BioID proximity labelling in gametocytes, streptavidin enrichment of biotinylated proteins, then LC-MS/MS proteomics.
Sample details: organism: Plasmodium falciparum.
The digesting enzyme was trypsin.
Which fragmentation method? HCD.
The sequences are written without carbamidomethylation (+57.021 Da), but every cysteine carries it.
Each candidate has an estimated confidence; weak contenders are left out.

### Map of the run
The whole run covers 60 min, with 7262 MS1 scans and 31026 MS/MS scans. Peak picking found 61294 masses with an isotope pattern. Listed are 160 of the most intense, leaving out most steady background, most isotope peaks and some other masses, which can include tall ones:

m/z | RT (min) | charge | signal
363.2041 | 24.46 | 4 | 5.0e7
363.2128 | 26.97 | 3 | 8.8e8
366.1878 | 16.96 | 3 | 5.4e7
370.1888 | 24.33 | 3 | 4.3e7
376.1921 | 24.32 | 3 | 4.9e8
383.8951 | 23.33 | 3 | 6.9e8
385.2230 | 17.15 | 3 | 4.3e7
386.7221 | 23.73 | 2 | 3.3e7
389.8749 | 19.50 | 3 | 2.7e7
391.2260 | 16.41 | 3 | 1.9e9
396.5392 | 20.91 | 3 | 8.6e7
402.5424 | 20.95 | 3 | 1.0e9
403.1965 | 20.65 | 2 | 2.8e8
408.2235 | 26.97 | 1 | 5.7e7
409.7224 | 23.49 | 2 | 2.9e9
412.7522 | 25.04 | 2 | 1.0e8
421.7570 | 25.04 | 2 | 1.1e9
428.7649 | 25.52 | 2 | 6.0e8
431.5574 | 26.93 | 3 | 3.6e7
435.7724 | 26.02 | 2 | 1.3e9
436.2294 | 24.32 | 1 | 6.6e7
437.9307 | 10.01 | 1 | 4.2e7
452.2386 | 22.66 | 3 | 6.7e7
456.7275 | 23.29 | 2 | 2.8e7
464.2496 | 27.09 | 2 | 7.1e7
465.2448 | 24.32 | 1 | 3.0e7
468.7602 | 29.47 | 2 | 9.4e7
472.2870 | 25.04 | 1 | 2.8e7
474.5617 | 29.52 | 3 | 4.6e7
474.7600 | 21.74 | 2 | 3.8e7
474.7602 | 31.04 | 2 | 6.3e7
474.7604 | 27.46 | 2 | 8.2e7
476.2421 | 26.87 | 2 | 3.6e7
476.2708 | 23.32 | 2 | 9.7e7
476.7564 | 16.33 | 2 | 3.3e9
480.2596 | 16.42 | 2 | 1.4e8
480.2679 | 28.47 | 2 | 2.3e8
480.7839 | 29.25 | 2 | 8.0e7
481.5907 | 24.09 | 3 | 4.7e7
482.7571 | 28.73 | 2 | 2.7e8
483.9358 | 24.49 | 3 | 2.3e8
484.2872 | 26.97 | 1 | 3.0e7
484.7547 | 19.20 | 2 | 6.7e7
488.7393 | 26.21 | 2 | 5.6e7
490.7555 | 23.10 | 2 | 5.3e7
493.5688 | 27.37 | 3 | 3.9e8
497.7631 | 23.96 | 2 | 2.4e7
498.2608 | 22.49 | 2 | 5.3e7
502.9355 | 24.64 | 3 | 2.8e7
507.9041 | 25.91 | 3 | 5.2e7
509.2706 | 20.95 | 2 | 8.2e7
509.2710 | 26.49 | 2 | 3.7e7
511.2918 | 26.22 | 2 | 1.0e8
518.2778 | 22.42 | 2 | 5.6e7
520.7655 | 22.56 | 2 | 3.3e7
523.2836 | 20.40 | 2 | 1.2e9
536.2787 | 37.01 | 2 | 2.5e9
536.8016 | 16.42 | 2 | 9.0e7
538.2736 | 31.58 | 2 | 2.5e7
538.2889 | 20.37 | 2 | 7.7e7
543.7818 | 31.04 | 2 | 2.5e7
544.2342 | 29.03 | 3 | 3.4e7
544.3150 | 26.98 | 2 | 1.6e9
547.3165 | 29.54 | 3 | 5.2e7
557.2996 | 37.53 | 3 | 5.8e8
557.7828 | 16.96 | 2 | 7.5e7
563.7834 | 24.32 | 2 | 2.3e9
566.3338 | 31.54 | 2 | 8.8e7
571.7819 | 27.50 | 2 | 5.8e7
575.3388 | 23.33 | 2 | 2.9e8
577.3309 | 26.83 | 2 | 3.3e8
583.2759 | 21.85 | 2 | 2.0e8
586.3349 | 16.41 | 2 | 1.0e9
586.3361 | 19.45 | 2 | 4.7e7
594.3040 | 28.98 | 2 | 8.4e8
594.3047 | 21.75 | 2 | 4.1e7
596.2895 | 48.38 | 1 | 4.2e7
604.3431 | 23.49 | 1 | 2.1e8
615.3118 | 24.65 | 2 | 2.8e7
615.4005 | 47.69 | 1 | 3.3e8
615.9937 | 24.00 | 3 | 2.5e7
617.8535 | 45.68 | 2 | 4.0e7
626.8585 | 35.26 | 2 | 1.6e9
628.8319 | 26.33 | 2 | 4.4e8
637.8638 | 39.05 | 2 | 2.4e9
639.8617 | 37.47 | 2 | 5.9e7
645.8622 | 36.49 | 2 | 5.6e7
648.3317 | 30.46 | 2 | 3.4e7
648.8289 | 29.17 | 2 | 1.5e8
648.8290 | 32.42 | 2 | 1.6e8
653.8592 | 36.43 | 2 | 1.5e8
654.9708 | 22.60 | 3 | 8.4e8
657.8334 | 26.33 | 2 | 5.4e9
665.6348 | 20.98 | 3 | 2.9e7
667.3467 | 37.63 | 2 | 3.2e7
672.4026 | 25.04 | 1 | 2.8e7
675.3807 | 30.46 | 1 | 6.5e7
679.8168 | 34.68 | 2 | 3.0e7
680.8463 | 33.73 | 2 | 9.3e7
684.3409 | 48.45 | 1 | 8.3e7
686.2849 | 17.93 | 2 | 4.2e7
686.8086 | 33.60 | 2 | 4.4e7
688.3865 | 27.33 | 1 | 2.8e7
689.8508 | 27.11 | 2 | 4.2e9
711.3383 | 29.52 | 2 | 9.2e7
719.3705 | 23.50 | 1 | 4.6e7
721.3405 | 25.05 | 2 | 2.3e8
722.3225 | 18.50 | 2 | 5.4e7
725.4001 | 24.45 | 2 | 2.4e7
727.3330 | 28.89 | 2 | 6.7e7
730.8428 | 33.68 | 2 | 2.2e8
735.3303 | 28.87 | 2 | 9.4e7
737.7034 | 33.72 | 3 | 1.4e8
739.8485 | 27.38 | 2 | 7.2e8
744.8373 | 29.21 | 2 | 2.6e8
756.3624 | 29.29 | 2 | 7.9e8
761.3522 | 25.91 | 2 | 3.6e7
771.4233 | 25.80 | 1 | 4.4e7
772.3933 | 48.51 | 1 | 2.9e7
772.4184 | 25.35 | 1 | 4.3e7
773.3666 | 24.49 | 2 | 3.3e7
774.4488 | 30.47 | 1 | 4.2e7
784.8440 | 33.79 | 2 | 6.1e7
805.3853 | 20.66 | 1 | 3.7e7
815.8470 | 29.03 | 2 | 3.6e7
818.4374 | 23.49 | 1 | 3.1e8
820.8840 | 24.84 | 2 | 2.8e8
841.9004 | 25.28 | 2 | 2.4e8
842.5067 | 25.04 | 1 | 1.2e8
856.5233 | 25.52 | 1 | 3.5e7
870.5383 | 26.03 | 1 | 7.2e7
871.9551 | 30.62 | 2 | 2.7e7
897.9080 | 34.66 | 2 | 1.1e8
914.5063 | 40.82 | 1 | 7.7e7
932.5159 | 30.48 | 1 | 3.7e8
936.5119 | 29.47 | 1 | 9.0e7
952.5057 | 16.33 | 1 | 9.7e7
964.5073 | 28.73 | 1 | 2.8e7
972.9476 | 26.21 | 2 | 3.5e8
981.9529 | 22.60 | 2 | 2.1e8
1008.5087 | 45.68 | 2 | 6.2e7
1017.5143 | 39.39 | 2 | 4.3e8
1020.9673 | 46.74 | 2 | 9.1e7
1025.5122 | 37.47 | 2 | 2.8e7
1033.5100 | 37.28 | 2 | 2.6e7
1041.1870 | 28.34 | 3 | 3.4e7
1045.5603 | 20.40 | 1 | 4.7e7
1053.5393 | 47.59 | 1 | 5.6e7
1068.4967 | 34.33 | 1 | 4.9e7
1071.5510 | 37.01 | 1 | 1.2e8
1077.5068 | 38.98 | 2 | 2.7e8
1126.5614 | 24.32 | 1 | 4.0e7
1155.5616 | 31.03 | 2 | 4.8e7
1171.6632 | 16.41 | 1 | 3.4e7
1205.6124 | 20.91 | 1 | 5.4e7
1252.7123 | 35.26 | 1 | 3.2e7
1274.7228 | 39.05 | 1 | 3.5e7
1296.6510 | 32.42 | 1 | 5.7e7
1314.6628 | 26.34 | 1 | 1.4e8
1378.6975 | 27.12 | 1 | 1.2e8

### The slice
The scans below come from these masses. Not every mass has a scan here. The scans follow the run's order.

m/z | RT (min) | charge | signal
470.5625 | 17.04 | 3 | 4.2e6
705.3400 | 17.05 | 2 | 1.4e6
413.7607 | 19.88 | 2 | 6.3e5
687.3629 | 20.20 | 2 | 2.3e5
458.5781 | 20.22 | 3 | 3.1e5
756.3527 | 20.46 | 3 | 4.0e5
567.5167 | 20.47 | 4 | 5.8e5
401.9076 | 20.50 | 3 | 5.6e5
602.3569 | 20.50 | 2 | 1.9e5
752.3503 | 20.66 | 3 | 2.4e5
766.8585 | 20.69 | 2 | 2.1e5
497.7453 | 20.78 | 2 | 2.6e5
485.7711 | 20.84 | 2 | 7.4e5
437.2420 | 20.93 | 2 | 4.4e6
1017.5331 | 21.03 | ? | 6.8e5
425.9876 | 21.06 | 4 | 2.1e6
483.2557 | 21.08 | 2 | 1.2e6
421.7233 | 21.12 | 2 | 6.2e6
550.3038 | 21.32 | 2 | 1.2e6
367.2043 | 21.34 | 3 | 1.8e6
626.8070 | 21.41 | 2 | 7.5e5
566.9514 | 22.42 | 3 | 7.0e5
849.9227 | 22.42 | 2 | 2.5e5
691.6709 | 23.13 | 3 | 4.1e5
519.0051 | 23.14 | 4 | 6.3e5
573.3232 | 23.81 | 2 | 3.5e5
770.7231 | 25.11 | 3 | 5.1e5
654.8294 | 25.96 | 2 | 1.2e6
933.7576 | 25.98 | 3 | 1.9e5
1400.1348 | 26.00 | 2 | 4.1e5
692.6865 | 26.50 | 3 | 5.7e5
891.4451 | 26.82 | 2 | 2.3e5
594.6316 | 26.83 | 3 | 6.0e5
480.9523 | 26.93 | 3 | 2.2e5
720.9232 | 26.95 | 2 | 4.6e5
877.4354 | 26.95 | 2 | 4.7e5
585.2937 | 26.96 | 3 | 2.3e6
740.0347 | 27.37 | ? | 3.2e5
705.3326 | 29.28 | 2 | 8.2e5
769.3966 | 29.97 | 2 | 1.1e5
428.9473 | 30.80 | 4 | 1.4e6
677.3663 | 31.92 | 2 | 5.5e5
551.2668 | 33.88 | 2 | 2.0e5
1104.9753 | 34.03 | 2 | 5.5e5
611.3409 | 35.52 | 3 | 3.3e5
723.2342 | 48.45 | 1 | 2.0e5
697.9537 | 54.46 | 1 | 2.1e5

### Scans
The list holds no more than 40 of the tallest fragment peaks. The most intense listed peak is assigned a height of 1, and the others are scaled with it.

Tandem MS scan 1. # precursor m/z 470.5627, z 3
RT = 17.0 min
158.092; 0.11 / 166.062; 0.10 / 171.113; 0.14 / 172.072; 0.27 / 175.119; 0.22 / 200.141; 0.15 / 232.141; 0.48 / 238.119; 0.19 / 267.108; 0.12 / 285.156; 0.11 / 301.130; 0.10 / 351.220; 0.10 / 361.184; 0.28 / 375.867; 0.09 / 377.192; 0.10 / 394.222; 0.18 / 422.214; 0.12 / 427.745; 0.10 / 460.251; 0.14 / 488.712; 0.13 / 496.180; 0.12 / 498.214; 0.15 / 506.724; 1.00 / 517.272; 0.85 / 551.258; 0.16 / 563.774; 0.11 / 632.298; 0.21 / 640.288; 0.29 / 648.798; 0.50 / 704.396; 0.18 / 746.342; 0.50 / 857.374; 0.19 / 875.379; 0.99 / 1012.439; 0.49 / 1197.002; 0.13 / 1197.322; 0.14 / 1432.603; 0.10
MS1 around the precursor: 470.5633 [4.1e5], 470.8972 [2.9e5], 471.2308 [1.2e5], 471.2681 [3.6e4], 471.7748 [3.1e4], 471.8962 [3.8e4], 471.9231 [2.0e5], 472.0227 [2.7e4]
Matched peaks:
158.092,y1-17
171.113,b2
172.072,int. GN
175.119,y1
232.141,y2
267.108,int. HE
285.156,b3
361.184,y3
422.214,int. GNIH
460.251,y4
496.180,int. HEND
498.214,y9-17^2+
506.724,y9^2+
517.272,y5
632.298,y6
640.288,y12-17^2+
648.798,y12^2+
746.342,y7
857.374,y8-18
875.379,y8
1012.439,y9
Best match: IGNIHENDGVEGR
Confidence in the match: 99%

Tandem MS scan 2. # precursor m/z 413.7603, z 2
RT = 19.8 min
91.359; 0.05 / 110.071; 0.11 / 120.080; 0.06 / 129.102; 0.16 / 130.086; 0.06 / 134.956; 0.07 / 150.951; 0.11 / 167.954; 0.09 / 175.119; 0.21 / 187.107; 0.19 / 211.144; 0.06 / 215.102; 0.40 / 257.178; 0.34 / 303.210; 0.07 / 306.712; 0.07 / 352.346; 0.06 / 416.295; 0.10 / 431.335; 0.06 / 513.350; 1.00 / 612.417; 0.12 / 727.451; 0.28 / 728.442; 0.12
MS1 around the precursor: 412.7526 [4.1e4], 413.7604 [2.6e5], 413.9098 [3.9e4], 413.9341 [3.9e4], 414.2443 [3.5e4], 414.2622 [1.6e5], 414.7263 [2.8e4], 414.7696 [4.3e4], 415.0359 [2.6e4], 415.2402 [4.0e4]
Matched peaks:
175.119,y1
187.107,a2
211.144,int. PL
215.102,b2
257.178,y4^2+
303.210,y2
306.712,y5^2+
416.295,y3
513.350,y4
612.417,y5
727.451,y6
Best match: VDVPLKR
Confidence in the match: 99%

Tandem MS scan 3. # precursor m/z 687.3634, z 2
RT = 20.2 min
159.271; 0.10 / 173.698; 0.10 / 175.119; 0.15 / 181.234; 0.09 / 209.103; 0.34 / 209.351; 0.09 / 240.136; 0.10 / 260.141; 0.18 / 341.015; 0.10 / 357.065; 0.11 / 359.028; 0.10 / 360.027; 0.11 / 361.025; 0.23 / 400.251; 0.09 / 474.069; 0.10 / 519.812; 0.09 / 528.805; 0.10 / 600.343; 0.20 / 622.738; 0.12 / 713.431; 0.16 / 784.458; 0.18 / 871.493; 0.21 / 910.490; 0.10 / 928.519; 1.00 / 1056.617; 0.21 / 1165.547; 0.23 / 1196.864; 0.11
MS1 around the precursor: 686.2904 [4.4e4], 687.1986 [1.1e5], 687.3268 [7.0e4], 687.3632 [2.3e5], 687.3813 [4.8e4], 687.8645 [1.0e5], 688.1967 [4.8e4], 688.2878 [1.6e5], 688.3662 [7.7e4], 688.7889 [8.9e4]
Matched peaks:
175.119,y1
260.141,int. MK
519.812,y11-18^2+
528.805,y11^2+
600.343,y6
713.431,y7
784.458,y8
871.493,y9
928.519,y10
1056.617,y11
Best match: GEMKGSAITGPVAR
Confidence in the match: 99%

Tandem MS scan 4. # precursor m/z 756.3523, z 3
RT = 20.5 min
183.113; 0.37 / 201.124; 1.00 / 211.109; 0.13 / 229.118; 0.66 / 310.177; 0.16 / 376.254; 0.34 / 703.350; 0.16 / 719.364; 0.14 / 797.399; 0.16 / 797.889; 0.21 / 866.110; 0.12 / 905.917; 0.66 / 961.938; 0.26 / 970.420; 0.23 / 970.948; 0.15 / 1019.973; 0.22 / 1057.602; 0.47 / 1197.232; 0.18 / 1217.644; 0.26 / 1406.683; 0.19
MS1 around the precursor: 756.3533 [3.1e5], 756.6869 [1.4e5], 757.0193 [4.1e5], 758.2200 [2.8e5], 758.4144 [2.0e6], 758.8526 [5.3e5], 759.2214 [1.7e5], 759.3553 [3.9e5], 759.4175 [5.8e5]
Matched peaks:
201.124,a2
211.109,b2-18
229.118,b2
310.177,b3-18
376.254,y3
703.350,y12^2+
719.364,y6
797.399,y14^2+
905.917,y16^2+
961.938,y17-17^2+
970.420,y17^2+
1019.973,y18^2+
1057.602,y9
1217.644,y10
Best match: EVVEGCSTGMCPLKNNDTKK
Confidence in the match: 90%

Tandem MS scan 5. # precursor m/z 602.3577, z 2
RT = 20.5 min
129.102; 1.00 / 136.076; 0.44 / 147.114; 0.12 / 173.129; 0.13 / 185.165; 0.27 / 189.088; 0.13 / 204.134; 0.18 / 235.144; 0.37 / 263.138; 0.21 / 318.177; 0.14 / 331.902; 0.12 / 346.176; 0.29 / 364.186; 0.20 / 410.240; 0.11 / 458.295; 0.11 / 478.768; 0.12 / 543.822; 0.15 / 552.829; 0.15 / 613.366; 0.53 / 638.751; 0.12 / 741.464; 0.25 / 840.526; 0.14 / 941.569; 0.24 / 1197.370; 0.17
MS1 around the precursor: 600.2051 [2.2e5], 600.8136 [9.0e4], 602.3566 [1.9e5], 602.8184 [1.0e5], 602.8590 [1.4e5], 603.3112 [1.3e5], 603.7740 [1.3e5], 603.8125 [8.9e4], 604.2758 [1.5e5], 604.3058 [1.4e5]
Matched peaks:
129.102,y1-18
136.076,immonium Y
147.114,y1
204.134,y2
235.144,a2
263.138,b2
318.177,y3
346.176,b3-18
364.186,b3
410.240,int. PVVN
543.822,y10-18^2+
552.829,y10^2+
613.366,y6
741.464,y7
840.526,y8
941.569,y9
Best match: VYTVKPVVNGK
Confidence in the match: 99%

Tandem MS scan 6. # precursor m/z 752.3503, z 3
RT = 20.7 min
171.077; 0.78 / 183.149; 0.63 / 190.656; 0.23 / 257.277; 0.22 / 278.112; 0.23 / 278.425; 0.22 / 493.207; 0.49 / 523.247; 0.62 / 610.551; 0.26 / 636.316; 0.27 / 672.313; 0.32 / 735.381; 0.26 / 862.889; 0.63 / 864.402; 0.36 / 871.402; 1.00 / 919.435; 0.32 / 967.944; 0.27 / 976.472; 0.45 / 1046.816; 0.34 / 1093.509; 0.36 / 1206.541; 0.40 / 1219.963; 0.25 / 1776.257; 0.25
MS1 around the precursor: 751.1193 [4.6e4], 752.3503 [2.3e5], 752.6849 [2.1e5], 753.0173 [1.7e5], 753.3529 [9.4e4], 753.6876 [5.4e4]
Matched peaks:
171.077,b2-18
523.247,y5
672.313,y12^2+
862.889,y16-17^2+
864.402,y8
871.402,y16^2+
919.435,y17-17^2+
967.944,y18-17^2+
976.472,y18^2+
1206.541,y11
Best match: STDPIGINNHNNNNNLSSSSR
Confidence in the match: 90%

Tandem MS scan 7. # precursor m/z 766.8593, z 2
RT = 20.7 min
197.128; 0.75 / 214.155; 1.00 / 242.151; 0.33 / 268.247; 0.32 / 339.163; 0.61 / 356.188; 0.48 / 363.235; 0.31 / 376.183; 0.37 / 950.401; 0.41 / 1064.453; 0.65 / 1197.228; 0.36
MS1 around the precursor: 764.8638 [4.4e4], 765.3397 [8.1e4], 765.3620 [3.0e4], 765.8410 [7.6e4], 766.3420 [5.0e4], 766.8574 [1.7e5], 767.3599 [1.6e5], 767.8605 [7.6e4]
Matched peaks:
214.155,a2
242.151,b2
339.163,b3-17
356.188,b3
376.183,y3
950.401,y8
1064.453,y9
Best match: QININTNNNMDNK
Confidence in the match: 90%

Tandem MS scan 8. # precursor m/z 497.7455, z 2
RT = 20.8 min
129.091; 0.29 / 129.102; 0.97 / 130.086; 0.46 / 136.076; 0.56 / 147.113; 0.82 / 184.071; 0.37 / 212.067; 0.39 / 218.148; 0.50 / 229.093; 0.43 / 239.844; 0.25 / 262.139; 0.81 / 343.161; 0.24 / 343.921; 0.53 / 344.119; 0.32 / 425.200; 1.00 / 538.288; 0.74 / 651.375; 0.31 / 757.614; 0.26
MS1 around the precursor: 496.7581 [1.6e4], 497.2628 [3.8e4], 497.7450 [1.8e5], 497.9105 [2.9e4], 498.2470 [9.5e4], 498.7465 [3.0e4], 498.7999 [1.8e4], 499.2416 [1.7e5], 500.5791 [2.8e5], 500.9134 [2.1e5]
Matched peaks:
129.102,y1-18
130.086,y1-17
136.076,immonium Y
147.113,y1
212.067,b2-17
229.093,b2
262.139,y2
343.161,int. NDI
344.119,b3
425.200,y3
538.288,y4
651.375,y5
Best match: NNDIIYDK
Confidence in the match: 99%

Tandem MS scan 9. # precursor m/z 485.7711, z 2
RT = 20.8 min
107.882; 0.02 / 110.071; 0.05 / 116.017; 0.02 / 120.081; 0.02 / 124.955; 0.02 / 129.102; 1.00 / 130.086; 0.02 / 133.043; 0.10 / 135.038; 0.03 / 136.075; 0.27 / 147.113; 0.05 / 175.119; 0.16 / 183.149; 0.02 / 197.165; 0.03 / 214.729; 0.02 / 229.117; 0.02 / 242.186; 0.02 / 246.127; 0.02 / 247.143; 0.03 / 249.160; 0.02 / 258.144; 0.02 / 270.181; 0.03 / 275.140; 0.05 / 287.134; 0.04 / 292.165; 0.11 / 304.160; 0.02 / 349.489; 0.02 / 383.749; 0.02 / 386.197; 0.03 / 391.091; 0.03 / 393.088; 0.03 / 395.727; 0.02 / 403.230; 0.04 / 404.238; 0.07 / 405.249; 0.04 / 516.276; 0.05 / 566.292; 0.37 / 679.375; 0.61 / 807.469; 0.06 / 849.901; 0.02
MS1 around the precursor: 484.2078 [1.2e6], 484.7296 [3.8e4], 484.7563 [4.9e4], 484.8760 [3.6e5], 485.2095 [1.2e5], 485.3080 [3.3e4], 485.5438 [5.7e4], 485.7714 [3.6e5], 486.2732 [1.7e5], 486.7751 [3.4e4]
Matched peaks:
136.075,immonium Y
175.119,y1
229.117,int. VE
242.186,int. KI
275.140,b2-17
287.134,y2-17
292.165,b2
304.160,y2
386.197,y3-17
395.727,y6-17^2+
403.230,y3
404.238,y6^2+
405.249,b3
566.292,y4
679.375,y5
807.469,y6
Best match: YKIYVER
Confidence in the match: 99%

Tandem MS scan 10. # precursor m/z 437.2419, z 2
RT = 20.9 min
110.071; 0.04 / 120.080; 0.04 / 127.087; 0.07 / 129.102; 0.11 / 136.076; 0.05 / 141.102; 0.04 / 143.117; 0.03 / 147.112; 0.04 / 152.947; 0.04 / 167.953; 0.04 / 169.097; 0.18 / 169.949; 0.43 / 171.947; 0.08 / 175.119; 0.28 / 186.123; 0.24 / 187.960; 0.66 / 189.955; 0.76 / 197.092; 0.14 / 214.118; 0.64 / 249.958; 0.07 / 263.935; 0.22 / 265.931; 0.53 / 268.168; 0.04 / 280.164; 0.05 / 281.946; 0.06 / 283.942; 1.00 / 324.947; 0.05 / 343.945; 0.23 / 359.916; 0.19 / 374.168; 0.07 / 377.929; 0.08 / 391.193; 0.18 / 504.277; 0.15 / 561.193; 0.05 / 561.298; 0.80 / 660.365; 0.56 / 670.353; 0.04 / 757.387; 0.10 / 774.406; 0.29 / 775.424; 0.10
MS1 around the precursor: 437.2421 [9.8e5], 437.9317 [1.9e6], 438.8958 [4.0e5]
Matched peaks:
175.119,y1
186.123,a2
197.092,b2-17
214.118,b2
374.168,y3-17
391.193,y3
504.277,y4
561.298,y5
660.365,y6
757.387,y7-17
774.406,y7
Best match: VNVGLSER
Confidence in the match: 99%

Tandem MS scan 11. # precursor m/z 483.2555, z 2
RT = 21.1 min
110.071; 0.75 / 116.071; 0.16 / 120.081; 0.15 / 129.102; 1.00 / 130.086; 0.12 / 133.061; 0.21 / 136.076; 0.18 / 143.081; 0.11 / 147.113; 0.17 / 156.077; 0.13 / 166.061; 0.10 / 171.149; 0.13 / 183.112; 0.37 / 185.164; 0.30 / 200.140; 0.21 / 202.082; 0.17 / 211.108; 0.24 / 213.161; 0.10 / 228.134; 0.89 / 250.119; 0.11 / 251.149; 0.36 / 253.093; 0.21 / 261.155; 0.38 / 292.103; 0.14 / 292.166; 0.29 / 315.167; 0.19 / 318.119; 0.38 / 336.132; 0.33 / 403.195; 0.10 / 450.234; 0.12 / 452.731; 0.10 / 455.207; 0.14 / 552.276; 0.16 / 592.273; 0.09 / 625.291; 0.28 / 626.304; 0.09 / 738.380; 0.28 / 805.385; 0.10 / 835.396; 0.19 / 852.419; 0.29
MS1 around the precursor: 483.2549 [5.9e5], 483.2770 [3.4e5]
Matched peaks:
133.061,y1
136.076,immonium Y
200.140,a2
211.108,b2-17
228.134,b2
261.155,y2
315.167,int. NLS
625.291,y5
738.380,y6
835.396,y7-17
852.419,y7
Best match: INLSNYKN
Confidence in the match: 98%

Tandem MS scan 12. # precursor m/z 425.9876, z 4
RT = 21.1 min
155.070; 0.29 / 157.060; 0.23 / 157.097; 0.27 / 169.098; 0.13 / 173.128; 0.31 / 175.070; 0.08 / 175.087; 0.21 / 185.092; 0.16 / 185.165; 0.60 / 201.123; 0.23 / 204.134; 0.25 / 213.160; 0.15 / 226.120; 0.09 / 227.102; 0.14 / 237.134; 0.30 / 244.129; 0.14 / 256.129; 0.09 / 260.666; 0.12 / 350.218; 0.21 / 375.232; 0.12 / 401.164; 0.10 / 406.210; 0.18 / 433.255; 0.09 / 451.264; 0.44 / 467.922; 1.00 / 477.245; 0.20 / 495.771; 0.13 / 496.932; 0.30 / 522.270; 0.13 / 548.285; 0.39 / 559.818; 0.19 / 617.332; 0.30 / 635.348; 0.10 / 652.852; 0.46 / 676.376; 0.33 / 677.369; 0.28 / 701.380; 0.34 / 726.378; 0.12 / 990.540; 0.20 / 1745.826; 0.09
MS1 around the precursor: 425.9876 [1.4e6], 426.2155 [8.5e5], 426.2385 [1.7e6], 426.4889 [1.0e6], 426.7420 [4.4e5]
Matched peaks:
157.097,int. SP-28
169.098,int. PA
173.128,int. LS-28
185.092,int. SP
185.165,a2
201.123,int. LS
204.134,y2
213.160,b2
244.129,int. DK
256.129,int. SPA
406.210,y3
467.922,y13^3+
477.245,y4
495.771,y9^2+
496.932,y14^3+
548.285,y5
559.818,y10^2+
617.332,y11^2+
652.852,y12^2+
676.376,y6
701.380,y13^2+
990.540,y9
Best match: VLSPADKTNVKAAW[+15.9949]GK
Confidence in the match: 90%

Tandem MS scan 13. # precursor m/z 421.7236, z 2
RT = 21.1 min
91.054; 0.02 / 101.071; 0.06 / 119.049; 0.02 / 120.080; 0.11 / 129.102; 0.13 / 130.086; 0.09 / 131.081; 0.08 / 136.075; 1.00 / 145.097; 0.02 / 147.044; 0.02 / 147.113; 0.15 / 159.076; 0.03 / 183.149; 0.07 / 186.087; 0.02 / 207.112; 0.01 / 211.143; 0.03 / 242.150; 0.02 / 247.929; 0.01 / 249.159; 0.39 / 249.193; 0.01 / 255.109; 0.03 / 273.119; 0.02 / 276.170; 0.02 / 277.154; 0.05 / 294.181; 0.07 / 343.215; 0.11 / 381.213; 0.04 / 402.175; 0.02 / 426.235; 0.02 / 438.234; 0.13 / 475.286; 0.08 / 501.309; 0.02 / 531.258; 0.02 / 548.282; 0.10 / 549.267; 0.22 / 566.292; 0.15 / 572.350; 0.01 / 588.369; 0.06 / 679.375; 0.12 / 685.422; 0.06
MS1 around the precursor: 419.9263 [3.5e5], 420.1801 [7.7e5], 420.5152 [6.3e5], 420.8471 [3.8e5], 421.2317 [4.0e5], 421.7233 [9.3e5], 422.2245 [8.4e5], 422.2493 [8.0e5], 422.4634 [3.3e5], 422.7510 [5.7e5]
Matched peaks:
101.071,immonium Q
120.080,immonium F
129.102,y1-18
130.086,y1-17
136.075,immonium Y
147.113,y1
186.087,int. QG
242.150,int. LQ
249.159,a2
255.109,int. QGS-18
273.119,int. QGS
276.170,y2-18
277.154,b2
294.181,y2
381.213,y3
438.234,y4
531.258,b5-18
548.282,y5-18
549.267,b5
566.292,y5
679.375,y6
Best match: YLQGSFK
Confidence in the match: 99%

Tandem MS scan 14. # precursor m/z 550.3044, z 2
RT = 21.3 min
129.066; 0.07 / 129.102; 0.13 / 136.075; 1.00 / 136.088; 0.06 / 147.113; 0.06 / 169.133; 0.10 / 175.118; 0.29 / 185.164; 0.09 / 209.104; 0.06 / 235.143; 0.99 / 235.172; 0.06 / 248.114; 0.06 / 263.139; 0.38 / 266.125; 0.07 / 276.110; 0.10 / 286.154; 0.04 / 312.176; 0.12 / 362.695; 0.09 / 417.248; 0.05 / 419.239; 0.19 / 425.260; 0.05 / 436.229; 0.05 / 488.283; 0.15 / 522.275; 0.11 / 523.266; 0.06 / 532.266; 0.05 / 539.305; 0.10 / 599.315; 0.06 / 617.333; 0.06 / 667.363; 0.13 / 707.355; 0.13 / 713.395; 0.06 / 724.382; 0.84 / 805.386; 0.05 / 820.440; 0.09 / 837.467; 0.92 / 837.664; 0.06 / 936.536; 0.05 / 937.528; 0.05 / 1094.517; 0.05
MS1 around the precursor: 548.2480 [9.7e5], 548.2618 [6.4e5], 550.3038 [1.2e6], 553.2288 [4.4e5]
Matched peaks:
136.075,immonium Y
175.118,y1
235.143,a2
263.139,b2
312.176,y2
362.695,y6^2+
419.239,y7^2+
425.260,y3
522.275,y4-17
539.305,y4
667.363,y5
707.355,y6-17
724.382,y6
820.440,y7-17
837.467,y7
936.536,y8
Best match: YVIGQNLHR
Confidence in the match: 99%

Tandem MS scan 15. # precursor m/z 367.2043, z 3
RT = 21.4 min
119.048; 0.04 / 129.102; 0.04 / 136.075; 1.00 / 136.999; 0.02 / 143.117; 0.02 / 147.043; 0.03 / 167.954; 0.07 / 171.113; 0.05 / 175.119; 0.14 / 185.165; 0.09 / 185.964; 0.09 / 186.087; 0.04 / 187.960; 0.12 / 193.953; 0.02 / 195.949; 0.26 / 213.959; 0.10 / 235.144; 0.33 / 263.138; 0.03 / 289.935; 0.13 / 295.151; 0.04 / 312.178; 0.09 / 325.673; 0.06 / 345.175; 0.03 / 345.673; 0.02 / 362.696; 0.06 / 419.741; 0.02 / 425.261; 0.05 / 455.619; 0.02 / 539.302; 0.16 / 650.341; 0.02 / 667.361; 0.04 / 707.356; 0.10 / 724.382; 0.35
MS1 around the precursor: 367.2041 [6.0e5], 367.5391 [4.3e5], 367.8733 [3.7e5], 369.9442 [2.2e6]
The same neutral mass as scan 14, at another charge and at about the same time. Recurring here: scan 14's b2, y1, y2, y3, y4, y5, y6 and y6^2+.
Matched peaks:
136.075,immonium Y
143.117,int. IG-28
171.113,int. IG
175.119,y1
186.087,int. GQ
235.144,a2
263.138,b2
295.151,y2-17
312.178,y2
325.673,y5-17^2+
362.696,y6^2+
425.261,y3
539.302,y4
650.341,y5-17
667.361,y5
707.356,y6-17
724.382,y6
Best match: YVIGQNLHR
Confidence in the match: 99%

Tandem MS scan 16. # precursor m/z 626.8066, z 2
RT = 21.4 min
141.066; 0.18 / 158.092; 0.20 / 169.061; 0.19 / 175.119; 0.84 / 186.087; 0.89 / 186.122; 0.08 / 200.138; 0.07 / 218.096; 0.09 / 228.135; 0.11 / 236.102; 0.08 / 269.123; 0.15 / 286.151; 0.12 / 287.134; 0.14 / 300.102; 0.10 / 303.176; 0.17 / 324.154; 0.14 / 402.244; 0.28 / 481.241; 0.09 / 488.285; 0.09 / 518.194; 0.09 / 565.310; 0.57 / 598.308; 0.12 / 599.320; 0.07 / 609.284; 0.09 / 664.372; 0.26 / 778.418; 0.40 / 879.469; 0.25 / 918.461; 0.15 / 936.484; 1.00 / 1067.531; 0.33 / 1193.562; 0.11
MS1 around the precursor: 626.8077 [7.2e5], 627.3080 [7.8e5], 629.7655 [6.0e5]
Matched peaks:
158.092,a2
169.061,b2-17
175.119,y1
186.087,b2
200.138,int. VQ-28
228.135,int. VQ
286.151,y2-17
300.102,b3-17
303.176,y2
402.244,y3
565.310,y4
664.372,y5
778.418,y6
879.469,y7
918.461,y8-18
936.484,y8
1067.531,y9
Best match: ANMGTNVYVQR
Confidence in the match: 99%

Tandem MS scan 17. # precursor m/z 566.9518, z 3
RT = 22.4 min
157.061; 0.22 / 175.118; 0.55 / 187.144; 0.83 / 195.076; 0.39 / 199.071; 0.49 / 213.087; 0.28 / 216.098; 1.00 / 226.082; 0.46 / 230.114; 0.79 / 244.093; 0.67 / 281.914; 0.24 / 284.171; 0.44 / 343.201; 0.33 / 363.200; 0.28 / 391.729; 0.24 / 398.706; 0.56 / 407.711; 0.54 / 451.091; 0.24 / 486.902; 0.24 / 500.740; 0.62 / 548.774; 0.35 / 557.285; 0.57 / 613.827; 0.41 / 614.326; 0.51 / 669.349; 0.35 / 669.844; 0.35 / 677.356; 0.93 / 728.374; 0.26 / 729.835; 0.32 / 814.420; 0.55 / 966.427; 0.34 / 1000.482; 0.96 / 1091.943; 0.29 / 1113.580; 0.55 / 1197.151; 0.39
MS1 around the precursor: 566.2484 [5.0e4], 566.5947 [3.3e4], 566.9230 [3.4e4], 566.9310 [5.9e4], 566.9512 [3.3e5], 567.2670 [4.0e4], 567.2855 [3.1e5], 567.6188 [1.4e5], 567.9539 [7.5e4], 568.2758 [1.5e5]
Matched peaks:
175.118,y1
216.098,a2
226.082,b2-18
230.114,int. TQ
244.093,b2
363.200,y3
398.706,y7-18^2+
407.711,y7^2+
500.740,y9^2+
548.774,y10-17^2+
557.285,y10^2+
613.827,y11^2+
614.326,y11^2+ 13C
669.349,y12-17^2+
677.356,y6
728.374,y13^2+
814.420,y7
1000.482,y9
1113.580,y10
Best match: NETQLLGEHTNVSTR
Confidence in the match: 99%

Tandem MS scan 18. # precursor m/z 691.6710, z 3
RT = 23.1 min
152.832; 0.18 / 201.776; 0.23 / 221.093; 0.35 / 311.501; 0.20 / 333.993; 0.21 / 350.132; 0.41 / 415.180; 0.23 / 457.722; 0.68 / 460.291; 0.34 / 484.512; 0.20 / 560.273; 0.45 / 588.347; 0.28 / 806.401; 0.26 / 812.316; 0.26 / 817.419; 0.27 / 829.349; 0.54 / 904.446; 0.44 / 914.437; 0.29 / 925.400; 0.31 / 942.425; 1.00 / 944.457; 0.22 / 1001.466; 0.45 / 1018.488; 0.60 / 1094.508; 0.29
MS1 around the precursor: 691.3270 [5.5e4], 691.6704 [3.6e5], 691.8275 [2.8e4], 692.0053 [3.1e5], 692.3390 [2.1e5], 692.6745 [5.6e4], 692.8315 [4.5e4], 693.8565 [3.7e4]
Matched peaks:
221.093,b2
350.132,b3
415.180,b7^2+
460.291,y4
588.347,y5
812.316,b7-17
817.419,y7
829.349,b7
904.446,y8
914.437,a8
925.400,b8-17
942.425,b8
1001.466,y9-17
1018.488,y9
Best match: YGEIHDNLLNSNDQGQKK
Confidence in the match: 99%

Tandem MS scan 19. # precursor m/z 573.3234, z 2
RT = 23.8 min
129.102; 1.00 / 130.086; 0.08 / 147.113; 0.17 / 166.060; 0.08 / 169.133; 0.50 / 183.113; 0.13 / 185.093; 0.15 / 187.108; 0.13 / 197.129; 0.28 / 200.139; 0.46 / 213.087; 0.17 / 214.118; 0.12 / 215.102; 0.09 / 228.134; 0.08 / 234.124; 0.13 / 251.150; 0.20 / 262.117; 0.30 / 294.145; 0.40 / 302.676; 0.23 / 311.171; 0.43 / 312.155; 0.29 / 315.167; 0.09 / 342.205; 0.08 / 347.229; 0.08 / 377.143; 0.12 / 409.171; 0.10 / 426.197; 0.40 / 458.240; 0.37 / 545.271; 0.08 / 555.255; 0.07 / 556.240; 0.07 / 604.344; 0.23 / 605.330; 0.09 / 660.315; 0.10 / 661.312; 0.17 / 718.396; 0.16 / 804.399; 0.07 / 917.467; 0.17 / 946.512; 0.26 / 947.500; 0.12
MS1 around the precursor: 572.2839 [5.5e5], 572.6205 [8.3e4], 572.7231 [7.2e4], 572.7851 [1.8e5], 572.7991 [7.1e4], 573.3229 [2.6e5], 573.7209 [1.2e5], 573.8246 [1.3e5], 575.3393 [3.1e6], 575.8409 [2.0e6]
Matched peaks: none
Best match: no confident match

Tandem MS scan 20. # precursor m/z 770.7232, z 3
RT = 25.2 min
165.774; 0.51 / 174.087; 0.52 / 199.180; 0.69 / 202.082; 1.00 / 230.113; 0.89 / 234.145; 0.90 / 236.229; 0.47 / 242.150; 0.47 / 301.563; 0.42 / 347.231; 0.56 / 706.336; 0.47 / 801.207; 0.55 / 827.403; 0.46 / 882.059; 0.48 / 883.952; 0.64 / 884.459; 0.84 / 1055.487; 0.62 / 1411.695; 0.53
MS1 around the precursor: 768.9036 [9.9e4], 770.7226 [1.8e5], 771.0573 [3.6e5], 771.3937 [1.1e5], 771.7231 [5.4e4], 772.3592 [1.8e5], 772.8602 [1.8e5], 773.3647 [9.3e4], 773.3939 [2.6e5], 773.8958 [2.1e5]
Matched peaks:
174.087,a2
202.082,b2
230.113,int. TQ
234.145,y2
242.150,int. QI
347.231,y3
706.336,y12^2+
827.403,y7
883.952,y15^2+
884.459,y15^2+ 13C
1055.487,y9
1411.695,y12
Best match: NSTQIIIENNKNNDTTYISK
Confidence in the match: 90%

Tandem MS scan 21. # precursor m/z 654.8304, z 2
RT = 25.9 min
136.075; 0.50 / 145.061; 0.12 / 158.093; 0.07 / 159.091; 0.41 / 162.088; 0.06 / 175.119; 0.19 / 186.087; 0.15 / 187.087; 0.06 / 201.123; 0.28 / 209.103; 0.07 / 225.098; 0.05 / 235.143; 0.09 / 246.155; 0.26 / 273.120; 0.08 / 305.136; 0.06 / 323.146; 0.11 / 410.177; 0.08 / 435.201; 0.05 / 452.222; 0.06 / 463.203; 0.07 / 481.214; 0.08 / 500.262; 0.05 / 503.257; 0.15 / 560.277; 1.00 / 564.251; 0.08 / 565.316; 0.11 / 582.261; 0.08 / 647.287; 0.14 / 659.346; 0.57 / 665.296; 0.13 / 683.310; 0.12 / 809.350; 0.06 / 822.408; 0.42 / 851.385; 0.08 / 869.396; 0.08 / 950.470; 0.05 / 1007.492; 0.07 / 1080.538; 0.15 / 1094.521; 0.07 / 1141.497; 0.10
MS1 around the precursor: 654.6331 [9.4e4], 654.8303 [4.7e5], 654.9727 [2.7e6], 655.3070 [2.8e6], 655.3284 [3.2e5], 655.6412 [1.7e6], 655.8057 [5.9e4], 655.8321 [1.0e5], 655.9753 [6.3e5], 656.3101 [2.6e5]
Matched peaks:
136.075,immonium Y
158.093,y1-17
175.119,y1
201.123,a2
435.201,y3-17
452.222,y3
565.316,y4
1080.538,y9
Best match: DISSNNIIYNR
Confidence in the match: 90%

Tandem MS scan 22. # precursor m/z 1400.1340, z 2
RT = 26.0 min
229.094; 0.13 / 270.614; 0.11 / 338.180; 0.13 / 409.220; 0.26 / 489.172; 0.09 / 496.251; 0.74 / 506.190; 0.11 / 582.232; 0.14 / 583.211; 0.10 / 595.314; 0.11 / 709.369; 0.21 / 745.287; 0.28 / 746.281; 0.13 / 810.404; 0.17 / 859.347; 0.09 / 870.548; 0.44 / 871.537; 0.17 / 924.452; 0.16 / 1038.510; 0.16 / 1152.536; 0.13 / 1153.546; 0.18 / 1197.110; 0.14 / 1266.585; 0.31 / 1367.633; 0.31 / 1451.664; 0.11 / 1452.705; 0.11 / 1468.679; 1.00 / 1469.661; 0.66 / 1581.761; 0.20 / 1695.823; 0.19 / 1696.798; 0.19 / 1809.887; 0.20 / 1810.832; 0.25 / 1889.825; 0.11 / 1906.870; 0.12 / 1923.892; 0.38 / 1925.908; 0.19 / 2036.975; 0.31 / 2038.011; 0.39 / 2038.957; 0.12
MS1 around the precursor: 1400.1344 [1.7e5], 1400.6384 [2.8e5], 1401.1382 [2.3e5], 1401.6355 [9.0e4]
Matched peaks:
229.094,int. NN
338.180,y2
409.220,y3
496.251,y4
582.232,b5-18
583.211,b5-17
595.314,y5
709.369,y6
745.287,b6-18
746.281,b6-17
810.404,y7
859.347,b7-17
924.452,y8
1038.510,y9
1152.536,y10
1153.546,y10 13C
1266.585,y11
1367.633,y12
1451.664,y13-17
1468.679,y13
1581.761,y14
1695.823,y15
1906.870,y17-17
1923.892,y17
2036.975,y18
Best match: EQNNNYLNNNITTNNNNTNVSAYR
Confidence in the match: 99%

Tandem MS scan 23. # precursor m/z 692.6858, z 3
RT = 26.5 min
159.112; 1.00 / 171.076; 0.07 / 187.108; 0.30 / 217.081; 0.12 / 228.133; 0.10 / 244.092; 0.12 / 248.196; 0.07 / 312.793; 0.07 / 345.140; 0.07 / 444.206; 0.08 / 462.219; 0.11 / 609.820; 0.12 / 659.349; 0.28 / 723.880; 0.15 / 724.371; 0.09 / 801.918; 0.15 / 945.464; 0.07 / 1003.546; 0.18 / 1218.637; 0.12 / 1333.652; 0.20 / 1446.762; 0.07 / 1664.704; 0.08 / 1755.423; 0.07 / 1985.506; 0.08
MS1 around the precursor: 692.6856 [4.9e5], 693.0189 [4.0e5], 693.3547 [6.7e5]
Matched peaks:
159.112,a2
187.108,b2
217.081,int. TD
228.133,int. AGV
244.092,int. DAG
345.140,int. TDAG
444.206,y4-18
462.219,y4
609.820,y11^2+
723.880,y13^2+
801.918,y15^2+
945.464,b10
1003.546,y9
1218.637,y11
1333.652,y12
1446.762,y13
Best match: SVTDAGVIDSQSVNKLGEEK
Confidence in the match: 90%

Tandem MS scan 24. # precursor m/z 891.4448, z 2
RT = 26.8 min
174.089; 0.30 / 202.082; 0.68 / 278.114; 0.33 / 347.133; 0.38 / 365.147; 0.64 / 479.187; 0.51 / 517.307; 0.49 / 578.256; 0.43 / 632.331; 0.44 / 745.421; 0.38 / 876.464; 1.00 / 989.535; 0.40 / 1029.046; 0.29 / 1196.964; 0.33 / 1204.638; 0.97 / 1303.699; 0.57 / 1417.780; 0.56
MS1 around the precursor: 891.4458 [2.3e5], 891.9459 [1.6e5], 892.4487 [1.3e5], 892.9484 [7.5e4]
Matched peaks:
174.089,a2
202.082,b2
278.114,int. YN
347.133,b3-18
365.147,b3
479.187,b4
517.307,y4
578.256,b5
632.331,y5
745.421,y6
876.464,y7
989.535,y8
1204.638,y10
1303.699,y11
Best match: NSYNVNTIMLDQNKK
Confidence in the match: 99%

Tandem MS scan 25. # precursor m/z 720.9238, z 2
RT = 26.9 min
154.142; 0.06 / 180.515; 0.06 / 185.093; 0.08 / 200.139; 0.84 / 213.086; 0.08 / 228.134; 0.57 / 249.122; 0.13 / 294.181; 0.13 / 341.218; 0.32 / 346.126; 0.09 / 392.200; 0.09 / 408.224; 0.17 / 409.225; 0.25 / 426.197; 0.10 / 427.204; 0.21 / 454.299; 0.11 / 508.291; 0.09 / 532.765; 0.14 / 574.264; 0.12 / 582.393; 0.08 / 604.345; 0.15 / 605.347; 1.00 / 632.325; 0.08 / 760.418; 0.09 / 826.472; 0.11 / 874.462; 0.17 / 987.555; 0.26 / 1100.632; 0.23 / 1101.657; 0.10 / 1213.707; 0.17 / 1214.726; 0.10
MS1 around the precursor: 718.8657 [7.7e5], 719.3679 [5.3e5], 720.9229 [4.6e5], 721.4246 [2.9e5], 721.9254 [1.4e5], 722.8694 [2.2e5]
Matched peaks:
200.139,a2
228.134,b2
341.218,b3
454.299,b4
632.325,y5
760.418,y6
874.462,y7
987.555,y8
1100.632,y9
1213.707,y10
Best match: NIIIINKEDIQK
Confidence in the match: 99%

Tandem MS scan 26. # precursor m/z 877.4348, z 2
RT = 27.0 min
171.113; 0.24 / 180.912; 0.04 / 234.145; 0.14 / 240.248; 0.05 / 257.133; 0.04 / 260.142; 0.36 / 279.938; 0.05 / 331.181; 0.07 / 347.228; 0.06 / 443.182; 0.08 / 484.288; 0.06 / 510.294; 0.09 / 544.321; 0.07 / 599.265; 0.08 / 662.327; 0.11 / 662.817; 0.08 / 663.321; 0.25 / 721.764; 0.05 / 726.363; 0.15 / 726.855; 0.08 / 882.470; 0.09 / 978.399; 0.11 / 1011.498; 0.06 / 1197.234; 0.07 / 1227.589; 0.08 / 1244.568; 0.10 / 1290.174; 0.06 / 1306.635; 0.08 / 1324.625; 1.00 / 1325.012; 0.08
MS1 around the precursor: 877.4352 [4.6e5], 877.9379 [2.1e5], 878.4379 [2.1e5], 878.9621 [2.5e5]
Matched peaks:
171.113,b2
234.145,y2
260.142,int. MK
331.181,int. AMK
347.228,y3
510.294,y4
599.265,int. PSEEGV
662.817,y12^2+
726.363,y6
726.855,y13^2+
882.470,y8
1011.498,y9
1227.589,y11
1244.568,b12
1306.635,y12-18
1324.625,y12
Best match: VAMKPSEEGVSEYLSK
Confidence in the match: 99%

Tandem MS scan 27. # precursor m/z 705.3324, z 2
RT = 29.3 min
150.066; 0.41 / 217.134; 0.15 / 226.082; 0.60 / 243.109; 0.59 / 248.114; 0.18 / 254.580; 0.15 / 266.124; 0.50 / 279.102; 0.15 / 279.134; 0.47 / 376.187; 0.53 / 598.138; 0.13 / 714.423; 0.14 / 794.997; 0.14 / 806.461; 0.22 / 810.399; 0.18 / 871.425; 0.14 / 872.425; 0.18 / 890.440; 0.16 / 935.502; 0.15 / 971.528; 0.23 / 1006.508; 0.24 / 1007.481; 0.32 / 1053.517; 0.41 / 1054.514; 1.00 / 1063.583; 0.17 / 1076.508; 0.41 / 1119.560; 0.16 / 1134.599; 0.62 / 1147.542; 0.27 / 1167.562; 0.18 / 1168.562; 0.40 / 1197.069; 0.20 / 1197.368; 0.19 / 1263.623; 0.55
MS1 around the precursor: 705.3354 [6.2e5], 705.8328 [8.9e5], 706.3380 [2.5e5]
Matched peaks:
226.082,b2-17
243.109,b2
279.134,y2
376.187,y3
871.425,b7
1053.517,y8
1167.562,y9
Best match: NQNPFNRYPPY
Confidence in the match: 99%

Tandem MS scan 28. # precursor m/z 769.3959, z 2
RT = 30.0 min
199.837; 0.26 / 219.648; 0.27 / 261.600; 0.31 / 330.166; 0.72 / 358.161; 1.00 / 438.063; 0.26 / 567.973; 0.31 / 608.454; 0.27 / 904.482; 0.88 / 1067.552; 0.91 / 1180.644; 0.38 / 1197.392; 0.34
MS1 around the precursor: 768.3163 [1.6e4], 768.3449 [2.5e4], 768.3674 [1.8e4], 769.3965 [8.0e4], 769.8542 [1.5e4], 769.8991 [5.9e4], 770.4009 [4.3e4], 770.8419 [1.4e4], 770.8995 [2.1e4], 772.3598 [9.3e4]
Matched peaks:
330.166,a3
358.161,b3
904.482,y9
1067.552,y10
1180.644,y11
Best match: [+42.0106]-SDILYGNSLSNGKK
Confidence in the match: 60%

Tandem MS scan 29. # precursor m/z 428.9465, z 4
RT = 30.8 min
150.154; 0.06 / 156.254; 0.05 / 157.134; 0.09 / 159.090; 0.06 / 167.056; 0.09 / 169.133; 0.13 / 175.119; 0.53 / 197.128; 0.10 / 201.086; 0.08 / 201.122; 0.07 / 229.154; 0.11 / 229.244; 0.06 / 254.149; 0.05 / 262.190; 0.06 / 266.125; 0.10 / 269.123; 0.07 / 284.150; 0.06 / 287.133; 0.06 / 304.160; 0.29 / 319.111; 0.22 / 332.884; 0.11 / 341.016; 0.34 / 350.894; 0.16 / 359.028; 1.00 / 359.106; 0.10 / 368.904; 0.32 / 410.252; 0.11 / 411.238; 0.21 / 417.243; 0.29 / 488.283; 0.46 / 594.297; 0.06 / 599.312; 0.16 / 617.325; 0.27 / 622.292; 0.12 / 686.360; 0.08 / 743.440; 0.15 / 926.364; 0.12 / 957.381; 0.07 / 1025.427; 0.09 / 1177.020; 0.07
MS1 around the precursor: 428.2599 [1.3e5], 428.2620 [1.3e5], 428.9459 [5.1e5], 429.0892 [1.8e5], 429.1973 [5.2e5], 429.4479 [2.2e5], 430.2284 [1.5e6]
Matched peaks: none
Best match: not identified

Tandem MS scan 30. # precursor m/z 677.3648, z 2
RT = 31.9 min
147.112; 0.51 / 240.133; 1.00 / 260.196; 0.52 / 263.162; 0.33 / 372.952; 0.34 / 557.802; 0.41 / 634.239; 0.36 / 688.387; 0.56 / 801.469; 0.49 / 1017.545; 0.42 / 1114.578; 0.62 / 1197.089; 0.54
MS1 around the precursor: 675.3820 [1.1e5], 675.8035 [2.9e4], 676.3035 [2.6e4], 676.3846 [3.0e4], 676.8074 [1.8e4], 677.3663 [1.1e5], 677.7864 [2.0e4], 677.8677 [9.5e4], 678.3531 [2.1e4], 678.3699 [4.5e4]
Matched peaks:
147.112,y1
240.133,b2
260.196,y2
557.802,y10^2+
688.387,y6
801.469,y7
1017.545,y9
Best match: [-17.0265]-QKPSEIEDAIIK
Confidence in the match: 99%

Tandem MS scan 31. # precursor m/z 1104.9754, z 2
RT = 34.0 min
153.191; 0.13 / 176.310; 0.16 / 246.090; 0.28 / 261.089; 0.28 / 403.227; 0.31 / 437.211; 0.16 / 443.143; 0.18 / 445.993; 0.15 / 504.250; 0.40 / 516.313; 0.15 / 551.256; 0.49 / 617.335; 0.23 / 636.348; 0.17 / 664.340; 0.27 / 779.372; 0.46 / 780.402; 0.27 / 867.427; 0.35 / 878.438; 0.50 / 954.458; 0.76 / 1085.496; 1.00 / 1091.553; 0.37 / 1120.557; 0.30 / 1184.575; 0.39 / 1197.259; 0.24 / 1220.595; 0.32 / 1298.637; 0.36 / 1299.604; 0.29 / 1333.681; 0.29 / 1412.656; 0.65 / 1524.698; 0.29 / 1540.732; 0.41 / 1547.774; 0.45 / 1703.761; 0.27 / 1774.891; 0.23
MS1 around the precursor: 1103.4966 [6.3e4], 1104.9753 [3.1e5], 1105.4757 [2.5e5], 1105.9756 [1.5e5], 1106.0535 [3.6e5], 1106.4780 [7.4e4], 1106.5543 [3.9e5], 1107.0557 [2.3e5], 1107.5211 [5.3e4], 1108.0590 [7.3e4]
Matched peaks:
246.090,int. MN
261.089,b2
504.250,y4
617.335,y5
780.402,y6
867.427,y7
954.458,y8
1085.496,y9
1184.575,y10
1298.637,y11
1412.656,y12
1540.732,y13
1703.761,y14
Best match: EMMNYQNNVMSSYLNNTR
Confidence in the match: 99%

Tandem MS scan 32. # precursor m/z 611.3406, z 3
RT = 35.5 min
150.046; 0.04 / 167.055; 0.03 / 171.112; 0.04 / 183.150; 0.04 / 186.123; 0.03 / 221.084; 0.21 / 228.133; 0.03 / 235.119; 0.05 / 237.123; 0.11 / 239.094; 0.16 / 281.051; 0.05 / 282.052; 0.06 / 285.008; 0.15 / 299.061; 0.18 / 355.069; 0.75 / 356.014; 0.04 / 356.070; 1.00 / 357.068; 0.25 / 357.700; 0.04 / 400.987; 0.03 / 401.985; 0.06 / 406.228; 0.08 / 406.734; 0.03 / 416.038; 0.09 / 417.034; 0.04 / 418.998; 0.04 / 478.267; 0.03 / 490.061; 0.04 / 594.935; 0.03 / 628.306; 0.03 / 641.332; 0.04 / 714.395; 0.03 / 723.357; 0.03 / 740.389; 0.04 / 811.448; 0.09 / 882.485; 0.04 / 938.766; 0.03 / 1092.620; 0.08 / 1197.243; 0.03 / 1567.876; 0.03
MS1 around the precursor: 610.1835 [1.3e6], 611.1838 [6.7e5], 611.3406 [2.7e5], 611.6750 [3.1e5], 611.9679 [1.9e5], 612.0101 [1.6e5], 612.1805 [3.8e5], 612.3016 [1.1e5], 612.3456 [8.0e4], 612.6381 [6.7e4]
Matched peaks:
171.112,a2
357.700,y6^2+
406.228,y7^2+
478.267,y4
714.395,y6
740.389,b7
811.448,y7
882.485,y8
1092.620,y10
Best match: TPTNINVPIAPHVSLMK
Confidence in the match: 90%

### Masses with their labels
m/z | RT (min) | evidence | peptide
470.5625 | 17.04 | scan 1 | IGNIHENDGVEGR
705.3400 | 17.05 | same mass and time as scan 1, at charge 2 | IGNIHENDGVEGR
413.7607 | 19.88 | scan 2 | VDVPLKR
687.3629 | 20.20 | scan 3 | GEMKGSAITGPVAR
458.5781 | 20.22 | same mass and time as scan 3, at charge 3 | GEMKGSAITGPVAR
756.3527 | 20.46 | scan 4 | EVVEGCSTGMCPLKNNDTKK
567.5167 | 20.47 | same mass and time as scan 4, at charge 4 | EVVEGCSTGMCPLKNNDTKK
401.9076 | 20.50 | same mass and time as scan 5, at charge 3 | VYTVKPVVNGK
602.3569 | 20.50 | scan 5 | VYTVKPVVNGK
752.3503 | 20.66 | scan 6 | STDPIGINNHNNNNNLSSSSR
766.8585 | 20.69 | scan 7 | QININTNNNMDNK
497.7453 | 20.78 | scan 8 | NNDIIYDK
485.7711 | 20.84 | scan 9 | YKIYVER
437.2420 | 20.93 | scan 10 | VNVGLSER
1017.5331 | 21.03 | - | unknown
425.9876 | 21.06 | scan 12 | VLSPADKTNVKAAW[+15.9949]GK
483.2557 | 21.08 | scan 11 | INLSNYKN
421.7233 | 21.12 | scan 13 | YLQGSFK
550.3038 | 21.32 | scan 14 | YVIGQNLHR
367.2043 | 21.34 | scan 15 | YVIGQNLHR
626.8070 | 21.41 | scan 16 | ANMGTNVYVQR
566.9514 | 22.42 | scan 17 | NETQLLGEHTNVSTR
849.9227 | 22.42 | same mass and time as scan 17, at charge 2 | NETQLLGEHTNVSTR
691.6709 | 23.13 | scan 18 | YGEIHDNLLNSNDQGQKK
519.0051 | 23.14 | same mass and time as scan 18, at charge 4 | YGEIHDNLLNSNDQGQKK
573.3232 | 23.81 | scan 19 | unknown
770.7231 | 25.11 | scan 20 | NSTQIIIENNKNNDTTYISK
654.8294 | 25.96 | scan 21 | DISSNNIIYNR
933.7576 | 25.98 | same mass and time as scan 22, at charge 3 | EQNNNYLNNNITTNNNNTNVSAYR
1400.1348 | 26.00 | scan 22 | EQNNNYLNNNITTNNNNTNVSAYR
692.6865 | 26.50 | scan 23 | SVTDAGVIDSQSVNKLGEEK
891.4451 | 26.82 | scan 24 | NSYNVNTIMLDQNKK
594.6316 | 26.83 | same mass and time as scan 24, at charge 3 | NSYNVNTIMLDQNKK
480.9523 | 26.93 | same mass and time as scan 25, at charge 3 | NIIIINKEDIQK
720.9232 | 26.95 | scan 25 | NIIIINKEDIQK
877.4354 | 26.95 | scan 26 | VAMKPSEEGVSEYLSK
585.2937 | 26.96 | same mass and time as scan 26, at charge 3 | VAMKPSEEGVSEYLSK
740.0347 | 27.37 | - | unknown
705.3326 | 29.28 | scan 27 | NQNPFNRYPPY
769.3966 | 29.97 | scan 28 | [+42.0106]-SDILYGNSLSNGKK (uncertain)
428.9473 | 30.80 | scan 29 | unknown
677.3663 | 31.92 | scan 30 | [-17.0265]-QKPSEIEDAIIK
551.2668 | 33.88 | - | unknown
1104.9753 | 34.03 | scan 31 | EMMNYQNNVMSSYLNNTR
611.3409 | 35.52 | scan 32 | TPTNINVPIAPHVSLMK
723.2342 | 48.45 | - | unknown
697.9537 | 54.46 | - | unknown